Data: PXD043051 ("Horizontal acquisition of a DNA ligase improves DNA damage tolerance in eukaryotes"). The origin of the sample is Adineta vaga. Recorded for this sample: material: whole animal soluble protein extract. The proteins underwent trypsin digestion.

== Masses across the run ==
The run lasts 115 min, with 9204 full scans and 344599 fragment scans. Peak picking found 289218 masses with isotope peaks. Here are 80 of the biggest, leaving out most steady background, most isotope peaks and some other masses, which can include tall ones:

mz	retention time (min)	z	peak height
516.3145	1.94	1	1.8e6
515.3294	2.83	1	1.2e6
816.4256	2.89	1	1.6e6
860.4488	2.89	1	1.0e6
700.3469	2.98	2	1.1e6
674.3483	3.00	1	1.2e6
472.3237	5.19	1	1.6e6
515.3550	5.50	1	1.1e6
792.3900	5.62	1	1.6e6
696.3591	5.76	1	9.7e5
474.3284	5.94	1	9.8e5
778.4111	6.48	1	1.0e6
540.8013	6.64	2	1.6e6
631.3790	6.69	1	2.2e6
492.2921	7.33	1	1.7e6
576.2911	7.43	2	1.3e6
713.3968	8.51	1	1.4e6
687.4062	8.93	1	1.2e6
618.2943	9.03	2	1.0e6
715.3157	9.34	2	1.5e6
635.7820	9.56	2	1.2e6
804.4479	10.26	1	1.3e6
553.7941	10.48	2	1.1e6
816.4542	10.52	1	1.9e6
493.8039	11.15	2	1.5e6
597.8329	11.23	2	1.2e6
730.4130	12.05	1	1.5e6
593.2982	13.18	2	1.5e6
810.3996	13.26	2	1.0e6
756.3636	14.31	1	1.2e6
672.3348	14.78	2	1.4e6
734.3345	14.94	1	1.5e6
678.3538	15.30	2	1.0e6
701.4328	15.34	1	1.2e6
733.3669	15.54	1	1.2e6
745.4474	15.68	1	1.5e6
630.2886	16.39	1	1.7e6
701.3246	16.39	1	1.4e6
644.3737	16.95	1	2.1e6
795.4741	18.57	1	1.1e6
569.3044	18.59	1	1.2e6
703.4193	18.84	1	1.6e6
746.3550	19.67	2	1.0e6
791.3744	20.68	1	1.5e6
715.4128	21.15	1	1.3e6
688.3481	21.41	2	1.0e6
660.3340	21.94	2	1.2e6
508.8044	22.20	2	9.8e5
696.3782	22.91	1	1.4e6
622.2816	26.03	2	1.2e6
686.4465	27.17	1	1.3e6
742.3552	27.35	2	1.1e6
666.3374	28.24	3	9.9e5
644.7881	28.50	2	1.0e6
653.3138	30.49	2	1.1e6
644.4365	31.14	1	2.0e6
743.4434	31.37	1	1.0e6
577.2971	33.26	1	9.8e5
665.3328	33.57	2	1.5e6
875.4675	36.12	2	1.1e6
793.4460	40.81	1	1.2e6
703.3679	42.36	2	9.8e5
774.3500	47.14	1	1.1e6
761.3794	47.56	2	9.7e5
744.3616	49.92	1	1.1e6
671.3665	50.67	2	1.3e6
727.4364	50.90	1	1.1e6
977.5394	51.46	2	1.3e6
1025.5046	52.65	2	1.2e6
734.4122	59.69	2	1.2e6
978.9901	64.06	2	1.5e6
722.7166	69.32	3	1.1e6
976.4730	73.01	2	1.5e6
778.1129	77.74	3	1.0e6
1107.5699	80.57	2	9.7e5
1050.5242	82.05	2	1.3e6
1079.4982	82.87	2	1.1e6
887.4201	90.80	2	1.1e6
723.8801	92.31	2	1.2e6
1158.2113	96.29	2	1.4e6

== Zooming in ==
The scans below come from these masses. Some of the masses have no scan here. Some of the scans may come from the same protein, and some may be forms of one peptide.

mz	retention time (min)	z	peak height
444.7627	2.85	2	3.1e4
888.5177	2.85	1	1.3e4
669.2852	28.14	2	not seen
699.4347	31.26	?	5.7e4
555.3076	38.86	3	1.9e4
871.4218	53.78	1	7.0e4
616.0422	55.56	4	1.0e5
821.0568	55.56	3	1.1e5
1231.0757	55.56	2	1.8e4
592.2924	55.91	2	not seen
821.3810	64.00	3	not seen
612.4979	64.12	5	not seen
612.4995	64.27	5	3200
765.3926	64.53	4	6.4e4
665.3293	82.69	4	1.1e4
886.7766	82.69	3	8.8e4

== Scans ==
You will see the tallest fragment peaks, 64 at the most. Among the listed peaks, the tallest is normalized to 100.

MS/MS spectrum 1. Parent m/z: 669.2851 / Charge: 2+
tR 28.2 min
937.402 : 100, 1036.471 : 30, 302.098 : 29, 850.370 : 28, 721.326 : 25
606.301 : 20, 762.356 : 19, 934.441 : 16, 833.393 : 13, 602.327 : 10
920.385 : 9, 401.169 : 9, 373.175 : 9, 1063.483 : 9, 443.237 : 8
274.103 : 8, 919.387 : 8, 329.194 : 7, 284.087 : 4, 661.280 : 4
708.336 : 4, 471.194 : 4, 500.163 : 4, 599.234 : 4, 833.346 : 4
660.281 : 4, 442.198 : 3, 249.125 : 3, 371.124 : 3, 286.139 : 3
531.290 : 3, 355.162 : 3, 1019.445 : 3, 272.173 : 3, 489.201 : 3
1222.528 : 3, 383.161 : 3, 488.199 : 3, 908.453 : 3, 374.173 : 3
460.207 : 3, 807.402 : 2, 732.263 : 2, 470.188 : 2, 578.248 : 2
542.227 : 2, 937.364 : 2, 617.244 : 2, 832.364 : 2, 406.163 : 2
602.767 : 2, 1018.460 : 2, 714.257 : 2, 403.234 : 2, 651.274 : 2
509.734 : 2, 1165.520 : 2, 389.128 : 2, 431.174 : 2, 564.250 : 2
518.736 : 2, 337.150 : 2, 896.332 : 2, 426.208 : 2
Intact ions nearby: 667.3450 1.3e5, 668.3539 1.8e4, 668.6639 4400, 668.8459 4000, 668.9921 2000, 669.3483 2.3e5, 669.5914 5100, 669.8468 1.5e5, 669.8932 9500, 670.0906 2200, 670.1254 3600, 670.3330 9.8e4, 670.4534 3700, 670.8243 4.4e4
Interpreted peaks: y2 +PR (272.173) | y3 +G (329.194) | y4 +N (443.237) | y5 +Y (606.301) | y6 +D (721.326) | y7 +E (850.370) | y8 +S (937.402) | y9 +V (1036.471) | y9 2+ (518.736) | y10 +E (1165.520) | y11 +G (1222.528) | b3 +N[+0.9840]GE (302.098) | b4 +V (401.169) | b5 +S (488.199) | b6 +E (617.244) | b7 +D (732.263) | y4-NH3 (426.208) | y7-H2O (832.364) | y7-NH3 (833.346) | y8-H2O (919.387) | y8-NH3 (920.385) | y8-H2O 2+ (460.207) | y9-H2O (1018.460) | y9-NH3 (1019.445) | y9-H2O 2+ (509.734) | y11-H2O 2+ (602.767) | b3-H2O (284.087) | b4-H2O (383.161) | b5-H2O (470.188) | b6-H2O (599.234) | b7-H2O (714.257) | a3 (274.103) | a4 (373.175) | prec-H2O 2+ (660.281) | int(GEV) (286.139)
Proposed sequence: N[+0.9840]GEVSEDYNGPR [almost certain]

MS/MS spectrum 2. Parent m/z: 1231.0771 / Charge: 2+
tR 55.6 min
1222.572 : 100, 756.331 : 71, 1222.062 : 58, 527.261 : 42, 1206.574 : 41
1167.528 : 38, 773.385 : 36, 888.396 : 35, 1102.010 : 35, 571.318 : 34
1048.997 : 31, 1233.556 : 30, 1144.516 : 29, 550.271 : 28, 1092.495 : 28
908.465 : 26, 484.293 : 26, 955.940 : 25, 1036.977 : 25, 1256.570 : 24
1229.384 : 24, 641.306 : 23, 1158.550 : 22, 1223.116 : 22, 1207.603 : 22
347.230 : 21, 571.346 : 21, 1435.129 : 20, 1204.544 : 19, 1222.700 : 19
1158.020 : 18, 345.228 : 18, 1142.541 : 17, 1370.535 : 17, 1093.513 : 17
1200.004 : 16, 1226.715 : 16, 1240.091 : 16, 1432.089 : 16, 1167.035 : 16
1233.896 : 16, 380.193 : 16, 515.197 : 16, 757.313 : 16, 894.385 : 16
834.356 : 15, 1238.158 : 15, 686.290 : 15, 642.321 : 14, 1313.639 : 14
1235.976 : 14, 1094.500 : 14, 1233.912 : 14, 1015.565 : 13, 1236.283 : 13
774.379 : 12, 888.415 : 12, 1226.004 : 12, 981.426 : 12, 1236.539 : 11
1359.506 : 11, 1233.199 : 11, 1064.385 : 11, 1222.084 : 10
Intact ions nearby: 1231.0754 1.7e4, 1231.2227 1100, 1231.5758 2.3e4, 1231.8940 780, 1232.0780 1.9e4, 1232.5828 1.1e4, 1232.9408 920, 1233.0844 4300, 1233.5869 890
Interpreted peaks: y3 +SLK (347.230) | y4 +H (484.293) | y5 +S (571.318) | y7 +SD (773.385) | y8 +D (888.396) | b4 (527.261) | b5 +N (641.306) | b6 +D (756.331) | b9 +HSI (1093.513) | b10 +I (1206.574) | b20 2+ (1158.020) | b19-H2O 2+ (1092.495) | prec-H2O 2+ (1222.062) | prec-NH3 2+ (1222.572) | int(LEH) (380.193)
Proposed sequence: FLEHNDHSIIGYFDSDSHSLK [almost certain]

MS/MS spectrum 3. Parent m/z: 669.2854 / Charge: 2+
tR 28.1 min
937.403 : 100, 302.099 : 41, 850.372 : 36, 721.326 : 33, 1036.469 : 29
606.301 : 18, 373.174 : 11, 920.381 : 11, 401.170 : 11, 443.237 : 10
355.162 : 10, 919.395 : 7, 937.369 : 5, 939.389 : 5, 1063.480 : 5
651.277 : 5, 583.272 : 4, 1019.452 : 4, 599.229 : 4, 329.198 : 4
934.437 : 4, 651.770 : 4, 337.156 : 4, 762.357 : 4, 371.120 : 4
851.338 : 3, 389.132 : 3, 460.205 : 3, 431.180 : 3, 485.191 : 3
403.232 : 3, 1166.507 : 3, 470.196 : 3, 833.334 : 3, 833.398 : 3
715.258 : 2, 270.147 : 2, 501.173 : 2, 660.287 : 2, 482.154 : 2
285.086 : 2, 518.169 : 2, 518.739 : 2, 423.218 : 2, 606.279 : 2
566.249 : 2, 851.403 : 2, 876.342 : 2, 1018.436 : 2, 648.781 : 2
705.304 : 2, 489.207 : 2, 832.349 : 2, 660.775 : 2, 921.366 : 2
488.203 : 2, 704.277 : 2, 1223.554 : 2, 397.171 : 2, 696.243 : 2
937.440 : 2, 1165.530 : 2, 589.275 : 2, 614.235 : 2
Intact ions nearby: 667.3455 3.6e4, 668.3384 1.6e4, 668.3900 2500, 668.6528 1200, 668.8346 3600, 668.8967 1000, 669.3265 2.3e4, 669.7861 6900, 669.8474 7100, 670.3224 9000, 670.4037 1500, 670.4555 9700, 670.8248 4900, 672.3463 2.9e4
The same precursor as scan 1 and at about the same time. The peaks in common include scan 1's y4, y5, y6, y7, y8, y9, y9 2+ and y10.
Interpreted peaks: y3 +GPR (329.198) | y4 +N (443.237) | y5 +Y (606.301) | y6 +D (721.326) | y7 +E (850.372) | y8 +S (937.403) | y9 +V (1036.469) | y9 2+ (518.739) | y10 +E (1165.530) | b3 +N[+0.9840]GE (302.099) | b4 +V (401.170) | b5 +S (488.203) | y5-NH3 (589.275) | y7-H2O (832.349) | y7-NH3 (833.334) | y8-H2O (919.395) | y8-NH3 (920.381) | y8-H2O 2+ (460.205) | y9-NH3 (1019.452) | b5-H2O (470.196) | b6-H2O (599.229) | a4 (373.174) | prec-H2O 2+ (660.287) | prec-NH3 2+ (660.775) | int(VSED) (431.180)
Proposed sequence: N[+0.9840]GEVSEDYNGPR [almost certain]

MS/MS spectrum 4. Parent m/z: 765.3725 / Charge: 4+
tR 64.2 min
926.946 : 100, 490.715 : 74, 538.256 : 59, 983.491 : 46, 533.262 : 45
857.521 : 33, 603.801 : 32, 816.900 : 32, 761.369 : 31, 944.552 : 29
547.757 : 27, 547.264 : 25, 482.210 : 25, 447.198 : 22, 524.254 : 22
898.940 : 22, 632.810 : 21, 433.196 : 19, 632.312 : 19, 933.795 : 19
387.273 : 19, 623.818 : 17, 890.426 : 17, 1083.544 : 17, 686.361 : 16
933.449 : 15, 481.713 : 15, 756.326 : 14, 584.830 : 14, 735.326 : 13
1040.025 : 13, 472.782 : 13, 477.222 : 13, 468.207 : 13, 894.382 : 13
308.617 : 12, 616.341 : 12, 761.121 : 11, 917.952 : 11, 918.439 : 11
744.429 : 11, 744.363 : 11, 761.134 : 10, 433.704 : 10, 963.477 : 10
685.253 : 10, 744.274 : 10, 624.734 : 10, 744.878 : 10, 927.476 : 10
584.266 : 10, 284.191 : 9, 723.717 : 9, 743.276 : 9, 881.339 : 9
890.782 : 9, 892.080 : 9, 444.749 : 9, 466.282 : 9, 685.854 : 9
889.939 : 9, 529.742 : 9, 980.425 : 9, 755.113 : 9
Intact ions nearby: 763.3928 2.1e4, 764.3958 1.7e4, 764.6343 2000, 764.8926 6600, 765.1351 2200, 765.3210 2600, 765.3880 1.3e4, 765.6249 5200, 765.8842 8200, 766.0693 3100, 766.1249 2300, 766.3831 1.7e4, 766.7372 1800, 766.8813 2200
Interpreted peaks: y3 +LVR (387.273) | y5 +ND (616.341) | y6 +K (744.429) | y7 +L (857.521) | y8 +S (944.552) | y8 2+ (472.782) | y10 2+ +SH (584.830) | y12 2+ +SD (685.854) | y14 2+ +FD (816.900) | y16 2+ +GY (926.946) | y17 2+ +I (983.491) | y18 2+ +I (1040.025) | y19 2+ +S (1083.544) | y23 3+ (890.426) | y24 3+ +E (933.449) | b6 (756.326) | b7 2+ +H (447.198) | b8 +S (980.425) | b8 2+ (490.715) | b9 2+ +I (547.264) | b10 2+ +I (603.801) | b11 2+ +G (632.312) | y16-H2O 2+ (917.952) | y16-NH3 2+ (918.439) | b8-H2O 2+ (481.713) | b8-NH3 2+ (482.210) | b9-H2O 2+ (538.256) | prec-NH3 4+ (761.121) | b11 2+ M+1 (632.810) | prec-NH3 4+ M+1 (761.369)
Proposed sequence: FLEHNDHSIIGYFDSDSHSLKNDLVR [almost certain]

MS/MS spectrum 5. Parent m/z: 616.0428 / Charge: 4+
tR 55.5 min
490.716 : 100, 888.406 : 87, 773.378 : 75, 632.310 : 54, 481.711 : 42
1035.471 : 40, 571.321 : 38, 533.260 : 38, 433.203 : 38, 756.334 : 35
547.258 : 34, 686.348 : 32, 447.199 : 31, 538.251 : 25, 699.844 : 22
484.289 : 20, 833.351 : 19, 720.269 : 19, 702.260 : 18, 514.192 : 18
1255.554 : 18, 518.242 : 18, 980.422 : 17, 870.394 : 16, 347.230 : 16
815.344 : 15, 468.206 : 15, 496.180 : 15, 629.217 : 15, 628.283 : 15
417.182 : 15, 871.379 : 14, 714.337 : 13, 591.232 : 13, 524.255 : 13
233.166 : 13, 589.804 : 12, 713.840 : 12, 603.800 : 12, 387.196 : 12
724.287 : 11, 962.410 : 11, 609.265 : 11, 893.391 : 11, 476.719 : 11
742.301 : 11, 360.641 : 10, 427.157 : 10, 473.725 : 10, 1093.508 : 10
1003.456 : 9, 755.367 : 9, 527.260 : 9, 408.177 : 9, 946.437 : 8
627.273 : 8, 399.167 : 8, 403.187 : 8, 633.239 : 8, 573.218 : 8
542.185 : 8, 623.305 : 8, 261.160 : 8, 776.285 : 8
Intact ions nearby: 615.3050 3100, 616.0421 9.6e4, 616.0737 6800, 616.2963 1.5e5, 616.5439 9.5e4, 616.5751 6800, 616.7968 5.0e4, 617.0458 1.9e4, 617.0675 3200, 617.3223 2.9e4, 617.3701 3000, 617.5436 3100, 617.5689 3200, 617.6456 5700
The same neutral mass as scan 2, at another charge and at about the same time. Recurring here: scan 2's b4, b6, b9, y3, y4, y5, y7 and y8.
Interpreted peaks: y3 +SLK (347.230) | y4 +H (484.289) | y5 +S (571.321) | y6 +D (686.348) | y7 +S (773.378) | y7 2+ (387.196) | y8 +D (888.406) | y9 +F (1035.471) | y9 2+ (518.242) | y11 +GY (1255.554) | y11 2+ (628.283) | b2 +FL (261.160) | b4 +EH (527.260) | b6 +ND (756.334) | b7 +H (893.391) | b7 2+ (447.199) | b8 +S (980.422) | b8 2+ (490.716) | b9 +I (1093.508) | b9 2+ (547.258) | b10 2+ +I (603.800) | b11 2+ +G (632.310) | b12 2+ +Y (713.840) | y7-H2O (755.367) | y8-H2O (870.394) | y8-NH3 (871.379) | b8-H2O (962.410) | b8-H2O 2+ (481.711) | b9-H2O 2+ (538.251) | a2 (233.166) | int(SDSH) (427.157) | int(EHND) (496.180) | b12 2+ M+1 (714.337)
Proposed sequence: FLEHNDHSIIGYFDSDSHSLK [almost certain]

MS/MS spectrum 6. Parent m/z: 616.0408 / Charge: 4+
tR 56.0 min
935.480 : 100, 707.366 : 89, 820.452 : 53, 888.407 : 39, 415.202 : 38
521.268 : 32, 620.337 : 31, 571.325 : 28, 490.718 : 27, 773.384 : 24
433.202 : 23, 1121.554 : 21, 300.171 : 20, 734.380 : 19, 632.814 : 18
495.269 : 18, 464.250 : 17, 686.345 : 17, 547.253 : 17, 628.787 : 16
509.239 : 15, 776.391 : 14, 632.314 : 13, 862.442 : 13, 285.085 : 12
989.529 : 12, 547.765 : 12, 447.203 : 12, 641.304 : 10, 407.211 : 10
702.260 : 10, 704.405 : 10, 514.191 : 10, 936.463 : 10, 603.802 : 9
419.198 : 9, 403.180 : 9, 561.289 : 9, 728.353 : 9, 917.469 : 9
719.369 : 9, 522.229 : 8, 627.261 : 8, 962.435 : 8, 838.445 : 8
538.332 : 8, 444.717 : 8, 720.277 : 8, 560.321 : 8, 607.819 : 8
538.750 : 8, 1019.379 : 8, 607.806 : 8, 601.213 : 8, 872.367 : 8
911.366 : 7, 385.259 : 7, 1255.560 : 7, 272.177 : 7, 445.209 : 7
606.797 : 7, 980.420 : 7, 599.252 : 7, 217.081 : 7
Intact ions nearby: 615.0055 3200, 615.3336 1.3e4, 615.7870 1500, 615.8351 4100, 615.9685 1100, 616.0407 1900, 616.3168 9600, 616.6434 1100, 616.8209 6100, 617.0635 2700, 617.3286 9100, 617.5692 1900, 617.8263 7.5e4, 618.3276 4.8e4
Same neutral mass as scan 2, at another charge and at about the same time. Shared peaks include scan 2's b5, y5, y7 and y8.
Interpreted peaks: y5 (571.325) | y6 +D (686.345) | y7 +S (773.384) | y8 +D (888.407) | y8 2+ (444.717) | y11 +GYF (1255.560) | y11 3+ (419.198) | b5 (641.304) | b7 2+ +DH (447.203) | b8 +S (980.420) | b8 2+ (490.718) | b9 2+ +I (547.253) | b10 2+ +I (603.802) | b11 2+ +G (632.314) | y9-H2O 2+ (509.239) | b8-H2O (962.435) | b9-NH3 2+ (538.750) | b11 2+ M+1 (632.814)
Proposed sequence: FLEHNDHSIIGYFDSDSHSLK [almost certain]

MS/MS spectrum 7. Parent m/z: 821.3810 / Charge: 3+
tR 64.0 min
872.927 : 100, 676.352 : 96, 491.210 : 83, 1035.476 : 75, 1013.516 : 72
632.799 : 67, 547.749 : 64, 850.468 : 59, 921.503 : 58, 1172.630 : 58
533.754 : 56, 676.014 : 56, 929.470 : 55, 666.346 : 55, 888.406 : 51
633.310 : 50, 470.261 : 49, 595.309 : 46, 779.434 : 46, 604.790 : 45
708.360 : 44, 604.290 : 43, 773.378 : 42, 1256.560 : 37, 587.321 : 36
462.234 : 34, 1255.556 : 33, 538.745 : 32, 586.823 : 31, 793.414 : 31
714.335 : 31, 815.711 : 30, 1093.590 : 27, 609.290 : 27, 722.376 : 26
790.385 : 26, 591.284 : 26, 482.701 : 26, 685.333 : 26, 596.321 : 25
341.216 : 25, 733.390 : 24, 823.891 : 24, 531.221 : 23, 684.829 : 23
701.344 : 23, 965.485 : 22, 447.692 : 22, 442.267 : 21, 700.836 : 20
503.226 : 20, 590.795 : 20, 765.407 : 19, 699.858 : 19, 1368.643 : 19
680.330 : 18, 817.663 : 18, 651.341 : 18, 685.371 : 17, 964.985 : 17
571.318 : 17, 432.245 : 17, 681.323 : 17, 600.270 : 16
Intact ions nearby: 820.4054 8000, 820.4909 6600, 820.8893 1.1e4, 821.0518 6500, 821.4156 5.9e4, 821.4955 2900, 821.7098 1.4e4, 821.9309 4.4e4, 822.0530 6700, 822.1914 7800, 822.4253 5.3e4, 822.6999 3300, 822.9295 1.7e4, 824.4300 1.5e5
Against scan 5, this peptide measures about 0.98 Da heavier. The peaks in common include scan 5's y5, y7, y8, y9 and y11. Shifted by that mass, divided by the ion's charge: that scan's b7 2+ to 447.692, b8 2+ to 491.210, b9 2+ to 547.749, b10 2+ to 604.290, b11 2+ to 632.799.
Interpreted peaks: y5 (571.318) | y7 +SD (773.378) | y8 +D (888.406) | y9 +F (1035.476) | y11 +GY (1255.556) | y12 +I (1368.643) | y12 2+ (684.829) | b7 2+ (447.692) | b8 2+ +S (491.210) | b9 2+ +I (547.749) | b10 2+ +I (604.290) | b11 2+ +G (632.799) | b12 2+ +Y (714.335) | b8-NH3 2+ (482.701) | b9-H2O 2+ (538.745) | prec-NH3 3+ (815.711) | b10 2+ M+1 (604.790) | y12 2+ M+1 (685.333) | y11 M+1 (1256.560)
Proposed sequence: FLEHN[+0.9840]DHSIIGYFDSDSHSLK [more likely than not]

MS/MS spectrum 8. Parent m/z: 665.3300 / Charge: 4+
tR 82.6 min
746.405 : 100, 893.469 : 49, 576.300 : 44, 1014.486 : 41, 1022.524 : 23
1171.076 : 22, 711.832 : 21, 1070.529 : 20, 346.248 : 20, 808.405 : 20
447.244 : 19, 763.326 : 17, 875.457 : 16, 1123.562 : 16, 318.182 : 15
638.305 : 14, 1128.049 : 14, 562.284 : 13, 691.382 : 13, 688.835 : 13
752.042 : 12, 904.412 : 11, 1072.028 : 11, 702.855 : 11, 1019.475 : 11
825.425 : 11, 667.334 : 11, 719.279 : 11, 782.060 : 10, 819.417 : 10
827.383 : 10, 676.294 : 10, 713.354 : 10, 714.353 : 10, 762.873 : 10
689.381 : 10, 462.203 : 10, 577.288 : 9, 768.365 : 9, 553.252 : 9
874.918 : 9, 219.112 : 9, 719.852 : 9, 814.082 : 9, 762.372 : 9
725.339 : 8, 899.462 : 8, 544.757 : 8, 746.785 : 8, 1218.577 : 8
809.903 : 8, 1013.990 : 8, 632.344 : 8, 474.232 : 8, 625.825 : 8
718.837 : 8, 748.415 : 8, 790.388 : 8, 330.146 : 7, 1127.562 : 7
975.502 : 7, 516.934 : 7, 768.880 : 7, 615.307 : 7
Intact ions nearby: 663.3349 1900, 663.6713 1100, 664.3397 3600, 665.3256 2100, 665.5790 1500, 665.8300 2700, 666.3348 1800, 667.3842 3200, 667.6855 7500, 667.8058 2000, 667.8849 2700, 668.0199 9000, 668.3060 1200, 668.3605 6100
Interpreted peaks: y10 (1123.562) | y10 2+ (562.284) | y14 2+ (825.425) | y18 2+ (1070.529) | y19 2+ +N (1127.562) | y19 3+ (752.042) | y20 2+ +S (1171.076) | y21 3+ +V (814.082) | b2 +FA (219.112) | b3 +V (318.182) | b12 2+ (711.832) | b13 2+ +L (768.365) | b11-H2O 2+ (638.305) | b18-NH3 2+ (1019.475)
Proposed sequence: FAVSNAE[+14.0157]EFRQELSEFGVDDVKK [less likely] / FAVSNAEE[+14.0157]FRQELSEFGVDDVKK [less likely]

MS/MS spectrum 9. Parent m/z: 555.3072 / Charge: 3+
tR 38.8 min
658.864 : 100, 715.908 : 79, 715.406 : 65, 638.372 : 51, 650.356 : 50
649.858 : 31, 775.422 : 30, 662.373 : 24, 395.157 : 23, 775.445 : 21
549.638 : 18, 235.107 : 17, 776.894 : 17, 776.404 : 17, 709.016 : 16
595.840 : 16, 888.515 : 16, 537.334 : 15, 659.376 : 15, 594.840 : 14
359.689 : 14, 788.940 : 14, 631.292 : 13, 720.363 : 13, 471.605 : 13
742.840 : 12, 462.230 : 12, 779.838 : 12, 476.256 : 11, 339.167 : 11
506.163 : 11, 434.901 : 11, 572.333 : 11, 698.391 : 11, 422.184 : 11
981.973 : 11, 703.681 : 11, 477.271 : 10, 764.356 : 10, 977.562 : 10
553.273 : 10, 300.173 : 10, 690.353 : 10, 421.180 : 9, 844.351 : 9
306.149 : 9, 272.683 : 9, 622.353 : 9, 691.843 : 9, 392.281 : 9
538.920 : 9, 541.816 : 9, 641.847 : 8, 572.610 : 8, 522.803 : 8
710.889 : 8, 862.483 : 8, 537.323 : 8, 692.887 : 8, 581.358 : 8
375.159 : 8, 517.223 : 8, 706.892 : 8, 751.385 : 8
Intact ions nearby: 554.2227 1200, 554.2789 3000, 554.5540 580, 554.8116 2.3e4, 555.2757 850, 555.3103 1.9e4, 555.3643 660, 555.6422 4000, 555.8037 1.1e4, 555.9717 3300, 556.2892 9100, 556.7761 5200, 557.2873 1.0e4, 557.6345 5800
Interpreted peaks: y5 (581.358) | y6 +G (638.372) | y7 +H (775.422) | y8 +I (888.515) | y9 2+ +K[+57.0215] (537.323) | y10 2+ +D (594.840) | y11 2+ +Q (658.864) | y12 2+ +I (715.406) | y12 3+ (477.271) | y13 2+ +F (788.940) | b2 +SF (235.107) | b4 +IQ (476.256) | b6 +DK[+57.0215] (776.404) | y11-H2O 2+ (649.858) | y11-NH3 2+ (650.356) | y12-NH3 2+ (706.892) | prec-NH3 3+ (549.638) | y12 2+ M+1 (715.908)
Proposed sequence: SFIQDK[+57.0215]IHGLVGHR [more likely than not]

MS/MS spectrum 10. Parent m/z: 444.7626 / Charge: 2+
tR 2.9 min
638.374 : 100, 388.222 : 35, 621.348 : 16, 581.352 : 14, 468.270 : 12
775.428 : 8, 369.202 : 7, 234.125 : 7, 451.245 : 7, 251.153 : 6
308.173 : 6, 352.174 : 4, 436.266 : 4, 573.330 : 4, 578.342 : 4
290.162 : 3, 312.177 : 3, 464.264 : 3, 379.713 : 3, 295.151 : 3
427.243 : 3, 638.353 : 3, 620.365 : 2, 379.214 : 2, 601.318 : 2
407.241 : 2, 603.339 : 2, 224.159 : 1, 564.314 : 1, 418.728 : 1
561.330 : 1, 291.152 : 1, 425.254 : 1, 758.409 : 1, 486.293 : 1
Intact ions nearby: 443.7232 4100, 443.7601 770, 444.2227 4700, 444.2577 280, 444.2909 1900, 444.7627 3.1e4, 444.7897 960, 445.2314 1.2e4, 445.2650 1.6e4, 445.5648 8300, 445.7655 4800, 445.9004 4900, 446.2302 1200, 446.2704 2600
Interpreted peaks: y2 +HR (312.177) | y3 +G (369.202) | y4 +V (468.270) | y5 +L (581.352) | y6 +G (638.374) | y7 +H (775.428) | y7 2+ (388.222) | b2 +IH (251.153) | b3 +G (308.173) | y2-NH3 (295.151) | y3-NH3 (352.174) | y4-NH3 (451.245) | y6-NH3 (621.348) | y7-NH3 (758.409) | y7-NH3 2+ (379.713) | b3-H2O (290.162) | int(HGLV) (407.241)
Proposed sequence: IHGLVGHR [almost certain]

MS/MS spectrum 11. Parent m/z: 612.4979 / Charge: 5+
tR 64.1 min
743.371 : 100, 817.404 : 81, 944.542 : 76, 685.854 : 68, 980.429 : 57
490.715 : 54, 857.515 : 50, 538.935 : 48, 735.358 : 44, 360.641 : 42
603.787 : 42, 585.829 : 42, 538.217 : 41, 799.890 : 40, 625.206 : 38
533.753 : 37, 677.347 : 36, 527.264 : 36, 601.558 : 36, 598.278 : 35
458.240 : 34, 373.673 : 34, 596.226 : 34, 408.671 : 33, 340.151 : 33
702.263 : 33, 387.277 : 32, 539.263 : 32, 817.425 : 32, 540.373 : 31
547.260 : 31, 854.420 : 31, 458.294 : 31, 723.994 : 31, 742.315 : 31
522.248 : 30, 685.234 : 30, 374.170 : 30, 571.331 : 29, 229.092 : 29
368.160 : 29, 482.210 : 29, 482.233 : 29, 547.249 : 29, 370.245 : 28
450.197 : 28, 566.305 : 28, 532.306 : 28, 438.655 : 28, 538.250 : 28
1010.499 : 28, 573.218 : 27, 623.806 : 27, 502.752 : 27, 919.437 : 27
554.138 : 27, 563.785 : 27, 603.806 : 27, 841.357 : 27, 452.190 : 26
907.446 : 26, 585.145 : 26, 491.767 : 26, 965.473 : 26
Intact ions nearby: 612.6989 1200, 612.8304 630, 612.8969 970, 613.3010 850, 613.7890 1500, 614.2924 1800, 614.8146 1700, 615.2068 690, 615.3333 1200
The same neutral mass as scan 4, at another charge and at about the same time. Recurring here: that scan's b8, b8 2+, b9 2+, b10 2+, y3, y7, y8 and y12 2+.
Interpreted peaks: y3 +LVR (387.277) | y7 (857.515) | y8 +S (944.542) | y12 2+ (685.854) | y13 2+ +D (743.371) | b4 (527.264) | b8 (980.429) | b8 2+ (490.715) | b9 2+ +I (547.260) | b10 2+ +I (603.806) | y3-NH3 (370.245) | y9-H2O 2+ (532.306) | y12-NH3 2+ (677.347) | b8-NH3 2+ (482.210) | b9-H2O 2+ (538.250) | b11-NH3 2+ (623.806) | int(GYF) (368.160)
Proposed sequence: FLEHNDHSIIGYFDSDSHSLKNDLVR [highly likely]

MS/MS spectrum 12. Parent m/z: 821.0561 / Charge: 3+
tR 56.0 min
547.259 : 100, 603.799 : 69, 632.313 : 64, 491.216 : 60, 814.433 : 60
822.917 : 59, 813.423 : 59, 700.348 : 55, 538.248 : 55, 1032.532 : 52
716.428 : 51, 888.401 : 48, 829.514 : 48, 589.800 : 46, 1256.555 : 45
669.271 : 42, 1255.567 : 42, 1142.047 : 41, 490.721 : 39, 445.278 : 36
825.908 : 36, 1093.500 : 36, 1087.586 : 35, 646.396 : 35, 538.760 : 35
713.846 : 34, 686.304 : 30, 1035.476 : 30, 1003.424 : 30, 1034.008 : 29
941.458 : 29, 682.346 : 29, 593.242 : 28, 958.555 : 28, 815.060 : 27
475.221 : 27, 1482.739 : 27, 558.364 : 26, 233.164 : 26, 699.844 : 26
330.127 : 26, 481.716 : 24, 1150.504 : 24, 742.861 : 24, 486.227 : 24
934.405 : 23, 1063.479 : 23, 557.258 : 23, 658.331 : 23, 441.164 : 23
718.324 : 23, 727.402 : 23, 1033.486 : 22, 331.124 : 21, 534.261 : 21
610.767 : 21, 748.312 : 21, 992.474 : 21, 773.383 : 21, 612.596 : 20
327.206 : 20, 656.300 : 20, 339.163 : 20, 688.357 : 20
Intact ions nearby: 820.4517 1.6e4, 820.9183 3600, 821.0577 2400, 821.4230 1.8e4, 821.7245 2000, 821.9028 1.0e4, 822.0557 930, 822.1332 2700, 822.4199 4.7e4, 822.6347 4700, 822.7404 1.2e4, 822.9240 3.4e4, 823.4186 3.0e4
Same neutral mass as scan 5, in a different charge state and at about the same time. Recurring here: that scan's b9 2+, b10 2+, b11 2+, b12 2+, y7, y8, y9 and y11.
Interpreted peaks: y7 (773.383) | y8 +D (888.401) | y9 +F (1035.476) | y11 +GY (1255.567) | b8 2+ (490.721) | b9 +I (1093.500) | b9 2+ (547.259) | b10 2+ +I (603.799) | b11 2+ +G (632.313) | b12 2+ +Y (713.846) | b8-H2O 2+ (481.716) | b9-H2O 2+ (538.248) | a2 (233.164) | prec-H2O 3+ (815.060)
Proposed sequence: FLEHNDHSIIGYFDSDSHSLK [highly likely]

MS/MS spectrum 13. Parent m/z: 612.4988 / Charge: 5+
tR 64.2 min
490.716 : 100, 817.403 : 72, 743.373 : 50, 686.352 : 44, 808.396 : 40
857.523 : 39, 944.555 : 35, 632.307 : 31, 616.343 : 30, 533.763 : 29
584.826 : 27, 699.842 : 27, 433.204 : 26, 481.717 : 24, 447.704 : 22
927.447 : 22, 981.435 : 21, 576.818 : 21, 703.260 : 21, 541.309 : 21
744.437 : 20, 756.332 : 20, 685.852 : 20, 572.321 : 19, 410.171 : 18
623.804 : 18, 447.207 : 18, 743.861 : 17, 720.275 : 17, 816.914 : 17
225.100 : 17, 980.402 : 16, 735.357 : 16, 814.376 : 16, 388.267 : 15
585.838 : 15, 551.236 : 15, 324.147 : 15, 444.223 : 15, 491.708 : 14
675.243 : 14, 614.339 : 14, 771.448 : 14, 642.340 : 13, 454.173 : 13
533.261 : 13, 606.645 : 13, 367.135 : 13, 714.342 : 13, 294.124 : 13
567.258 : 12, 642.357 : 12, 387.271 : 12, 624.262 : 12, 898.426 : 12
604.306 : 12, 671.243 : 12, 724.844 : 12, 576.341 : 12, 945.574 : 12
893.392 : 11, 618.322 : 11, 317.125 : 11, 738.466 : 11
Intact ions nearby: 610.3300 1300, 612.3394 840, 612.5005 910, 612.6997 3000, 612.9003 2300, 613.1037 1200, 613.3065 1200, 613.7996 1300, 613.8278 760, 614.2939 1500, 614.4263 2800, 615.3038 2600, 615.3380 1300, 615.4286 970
The same neutral mass as scan 4, in a different charge state and at about the same time. Recurring here: that scan's b11 2+, y3, y5, y6, y7, y8, y10 2+ and y12 2+.
Interpreted peaks: y3 +LVR (387.271) | y5 +ND (616.343) | y6 +K (744.437) | y7 +L (857.523) | y8 +S (944.555) | y9 2+ +H (541.309) | y10 2+ +S (584.826) | y11 2+ +D (642.340) | y12 2+ +S (685.852) | y13 2+ +D (743.373) | b6 (756.332) | b7 +H (893.392) | b8 2+ +S (490.716) | b11 2+ +IIG (632.307) | y14-NH3 2+ (808.396) | b11-NH3 2+ (623.804) | int(HS) (225.100) | int(HND) (367.135) | int(NDHS) (454.173)
Proposed sequence: FLEHNDHSIIGYFDSDSHSLKNDLVR [almost certain]

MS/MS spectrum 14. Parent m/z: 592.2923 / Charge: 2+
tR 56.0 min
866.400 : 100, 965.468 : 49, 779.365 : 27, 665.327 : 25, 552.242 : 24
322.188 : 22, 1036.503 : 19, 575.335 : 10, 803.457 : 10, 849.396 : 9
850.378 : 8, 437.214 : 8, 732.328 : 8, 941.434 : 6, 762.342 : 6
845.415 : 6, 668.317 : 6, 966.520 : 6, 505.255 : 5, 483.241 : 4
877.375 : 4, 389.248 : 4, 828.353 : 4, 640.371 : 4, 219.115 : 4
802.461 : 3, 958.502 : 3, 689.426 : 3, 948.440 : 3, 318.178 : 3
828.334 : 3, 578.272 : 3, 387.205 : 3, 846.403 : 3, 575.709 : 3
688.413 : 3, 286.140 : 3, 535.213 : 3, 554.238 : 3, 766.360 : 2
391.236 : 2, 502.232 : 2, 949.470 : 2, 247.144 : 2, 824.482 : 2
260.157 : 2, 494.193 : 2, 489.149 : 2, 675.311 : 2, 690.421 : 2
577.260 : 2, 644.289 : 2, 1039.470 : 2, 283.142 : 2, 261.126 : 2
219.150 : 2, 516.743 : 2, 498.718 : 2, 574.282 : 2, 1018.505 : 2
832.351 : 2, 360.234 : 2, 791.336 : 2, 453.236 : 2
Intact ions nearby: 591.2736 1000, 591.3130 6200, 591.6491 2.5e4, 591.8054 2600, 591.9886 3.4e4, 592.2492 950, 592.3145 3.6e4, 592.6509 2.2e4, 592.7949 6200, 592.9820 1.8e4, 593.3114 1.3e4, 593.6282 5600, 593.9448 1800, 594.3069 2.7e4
Interpreted peaks: y2 +FR (322.188) | y5 +AE[+14.0157]E (665.327) | y6 +N (779.365) | y7 +S (866.400) | y8 +V (965.468) | y8 2+ (483.241) | y9 +A (1036.503) | b2 +FA (219.115) | b3 +V (318.178) | y4-NH3 (577.260) | y6-NH3 (762.342) | y8-NH3 (948.440) | y9-H2O (1018.505) | b4-H2O (387.205) | b5-NH3 (502.232)
Proposed sequence: FAVSNAE[+14.0157]EFR [about even] / FAVSNAEE[+14.0157]FR [about even]

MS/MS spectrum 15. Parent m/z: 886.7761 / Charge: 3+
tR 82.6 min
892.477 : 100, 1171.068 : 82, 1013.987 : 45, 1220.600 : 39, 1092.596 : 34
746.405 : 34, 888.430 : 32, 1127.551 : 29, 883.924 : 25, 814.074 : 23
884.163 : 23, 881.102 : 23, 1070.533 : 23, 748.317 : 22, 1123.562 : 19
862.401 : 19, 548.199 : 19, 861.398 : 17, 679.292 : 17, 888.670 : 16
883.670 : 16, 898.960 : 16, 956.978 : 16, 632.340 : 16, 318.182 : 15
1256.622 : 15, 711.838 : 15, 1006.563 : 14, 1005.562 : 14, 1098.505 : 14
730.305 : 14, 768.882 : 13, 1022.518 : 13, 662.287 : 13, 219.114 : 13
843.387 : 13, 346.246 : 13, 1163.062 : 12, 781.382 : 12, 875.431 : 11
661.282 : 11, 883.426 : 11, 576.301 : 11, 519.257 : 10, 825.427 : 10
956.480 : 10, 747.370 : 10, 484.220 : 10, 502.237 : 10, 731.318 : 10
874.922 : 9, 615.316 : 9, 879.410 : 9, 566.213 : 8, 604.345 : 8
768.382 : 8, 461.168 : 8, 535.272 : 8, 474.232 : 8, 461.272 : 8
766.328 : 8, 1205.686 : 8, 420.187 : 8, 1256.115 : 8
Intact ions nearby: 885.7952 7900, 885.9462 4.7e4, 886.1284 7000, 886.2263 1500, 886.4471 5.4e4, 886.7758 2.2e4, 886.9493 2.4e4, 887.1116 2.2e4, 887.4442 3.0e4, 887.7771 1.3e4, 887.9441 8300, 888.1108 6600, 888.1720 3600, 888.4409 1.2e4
Interpreted peaks: y10 (1123.562) | y13 2+ +QEL (747.370) | y14 2+ +R (825.427) | y15 2+ +F (898.960) | y18 2+ +AE[+14.0157]E (1070.533) | y19 2+ +N (1127.551) | y20 2+ +S (1171.068) | y21 2+ +V (1220.600) | y21 3+ (814.074) | y22 2+ +A (1256.115) | b2 +FA (219.114) | b3 +V (318.182) | b5 +SN (519.257) | b8 +AE[+14.0157]E (862.401) | b12 2+ (711.838) | b13 2+ +L (768.382) | b22 2+ (1256.622) | b5-NH3 (502.237) | prec-NH3 3+ (881.102) | b13 2+ M+1 (768.882)
Proposed sequence: FAVSNAE[+14.0157]EFRQELSEFGVDDVKK [about even] / FAVSNAEE[+14.0157]FRQELSEFGVDDVKK [about even]

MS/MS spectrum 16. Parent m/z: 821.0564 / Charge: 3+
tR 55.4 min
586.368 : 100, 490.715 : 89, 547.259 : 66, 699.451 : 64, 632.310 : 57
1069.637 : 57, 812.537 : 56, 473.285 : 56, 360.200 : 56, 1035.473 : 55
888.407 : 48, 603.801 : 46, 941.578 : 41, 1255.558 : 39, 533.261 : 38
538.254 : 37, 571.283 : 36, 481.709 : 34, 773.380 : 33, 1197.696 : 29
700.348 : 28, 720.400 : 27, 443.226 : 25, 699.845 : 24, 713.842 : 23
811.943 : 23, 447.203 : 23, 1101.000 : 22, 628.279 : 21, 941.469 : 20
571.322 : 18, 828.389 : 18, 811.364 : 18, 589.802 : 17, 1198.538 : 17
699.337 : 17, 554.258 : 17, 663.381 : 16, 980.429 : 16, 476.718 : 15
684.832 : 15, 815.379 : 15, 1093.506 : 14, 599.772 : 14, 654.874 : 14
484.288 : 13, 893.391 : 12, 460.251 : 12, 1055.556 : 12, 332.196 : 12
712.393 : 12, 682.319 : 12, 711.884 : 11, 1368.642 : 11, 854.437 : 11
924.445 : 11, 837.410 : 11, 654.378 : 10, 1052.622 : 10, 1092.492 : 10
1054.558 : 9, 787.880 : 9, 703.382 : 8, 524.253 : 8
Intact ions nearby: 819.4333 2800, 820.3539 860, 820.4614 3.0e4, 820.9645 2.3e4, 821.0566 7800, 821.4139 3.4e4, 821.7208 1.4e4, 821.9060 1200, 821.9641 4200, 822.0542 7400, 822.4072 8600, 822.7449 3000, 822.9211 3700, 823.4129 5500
Same precursor as scan 12. Shared peaks include scan 12's b9 2+, b10 2+, b11 2+, b12 2+, y7, y8, y9 and y11.
Interpreted peaks: y4 (484.288) | y5 +S (571.322) | y7 +SD (773.380) | y8 +D (888.407) | y9 +F (1035.473) | y10 +Y (1198.538) | y10 2+ (599.772) | y11 +G (1255.558) | y11 2+ (628.279) | y12 +I (1368.642) | y12 2+ (684.832) | y19 2+ (1101.000) | b7 (893.391) | b7 2+ (447.203) | b8 +S (980.429) | b8 2+ (490.715) | b9 +I (1093.506) | b9 2+ (547.259) | b10 2+ +I (603.801) | b11 2+ +G (632.310) | b12 2+ +Y (713.842) | b8-H2O 2+ (481.709) | b9-H2O 2+ (538.254) | prec-NH3 3+ (815.379)
Proposed sequence: FLEHNDHSIIGYFDSDSHSLK [almost certain]

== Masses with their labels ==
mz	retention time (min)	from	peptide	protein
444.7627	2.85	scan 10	IHGLVGHR	Protein disulfide-isomerase (A0A813XIN6)
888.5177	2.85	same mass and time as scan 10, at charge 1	IHGLVGHR	Protein disulfide-isomerase (A0A813XIN6)
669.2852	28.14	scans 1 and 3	N[+0.9840]GEVSEDYNGPR	Protein disulfide-isomerase (A0A813XIN6)
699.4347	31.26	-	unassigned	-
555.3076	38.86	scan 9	SFIQDK[+57.0215]IHGLVGHR (uncertain)	Protein disulfide-isomerase (A0A813XIN6), if the peptide is right
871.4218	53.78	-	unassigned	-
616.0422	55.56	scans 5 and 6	FLEHNDHSIIGYFDSDSHSLK	Protein disulfide-isomerase (A0A813XIN6)
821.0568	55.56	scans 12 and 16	FLEHNDHSIIGYFDSDSHSLK	Protein disulfide-isomerase (A0A813XIN6)
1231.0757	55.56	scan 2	FLEHNDHSIIGYFDSDSHSLK	Protein disulfide-isomerase (A0A813XIN6)
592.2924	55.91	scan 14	FAVSNAE[+14.0157]EFR (site uncertain)	Protein disulfide-isomerase (A0A813XIN6)
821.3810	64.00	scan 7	FLEHN[+0.9840]DHSIIGYFDSDSHSLK (uncertain)	Protein disulfide-isomerase (A0A813XIN6), if the peptide is right
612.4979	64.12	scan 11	FLEHNDHSIIGYFDSDSHSLKNDLVR	Protein disulfide-isomerase (A0A813XIN6)
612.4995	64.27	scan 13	FLEHNDHSIIGYFDSDSHSLKNDLVR	Protein disulfide-isomerase (A0A813XIN6)
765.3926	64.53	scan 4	FLEHNDHSIIGYFDSDSHSLKNDLVR	Protein disulfide-isomerase (A0A813XIN6)
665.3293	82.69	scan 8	FAVSNAE[+14.0157]EFRQELSEFGVDDVKK (only a guess)	Protein disulfide-isomerase (A0A813XIN6), if the peptide is right
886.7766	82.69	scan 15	FAVSNAE[+14.0157]EFRQELSEFGVDDVKK (site uncertain)	Protein disulfide-isomerase (A0A813XIN6)

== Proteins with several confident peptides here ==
- Scans 1, 2, 3, 4, 5, 6, 10, 11, 12, 13, 14, 15 and 16: 6 peptides of Protein disulfide-isomerase (EDS130_LOCUS8120, A0A813XIN6, Adineta ricciae). These scans cover residues 103-114, 143-168, 231-238 and 289-311 of its 494 residues. Scans 7, 8 and 9 may belong here too.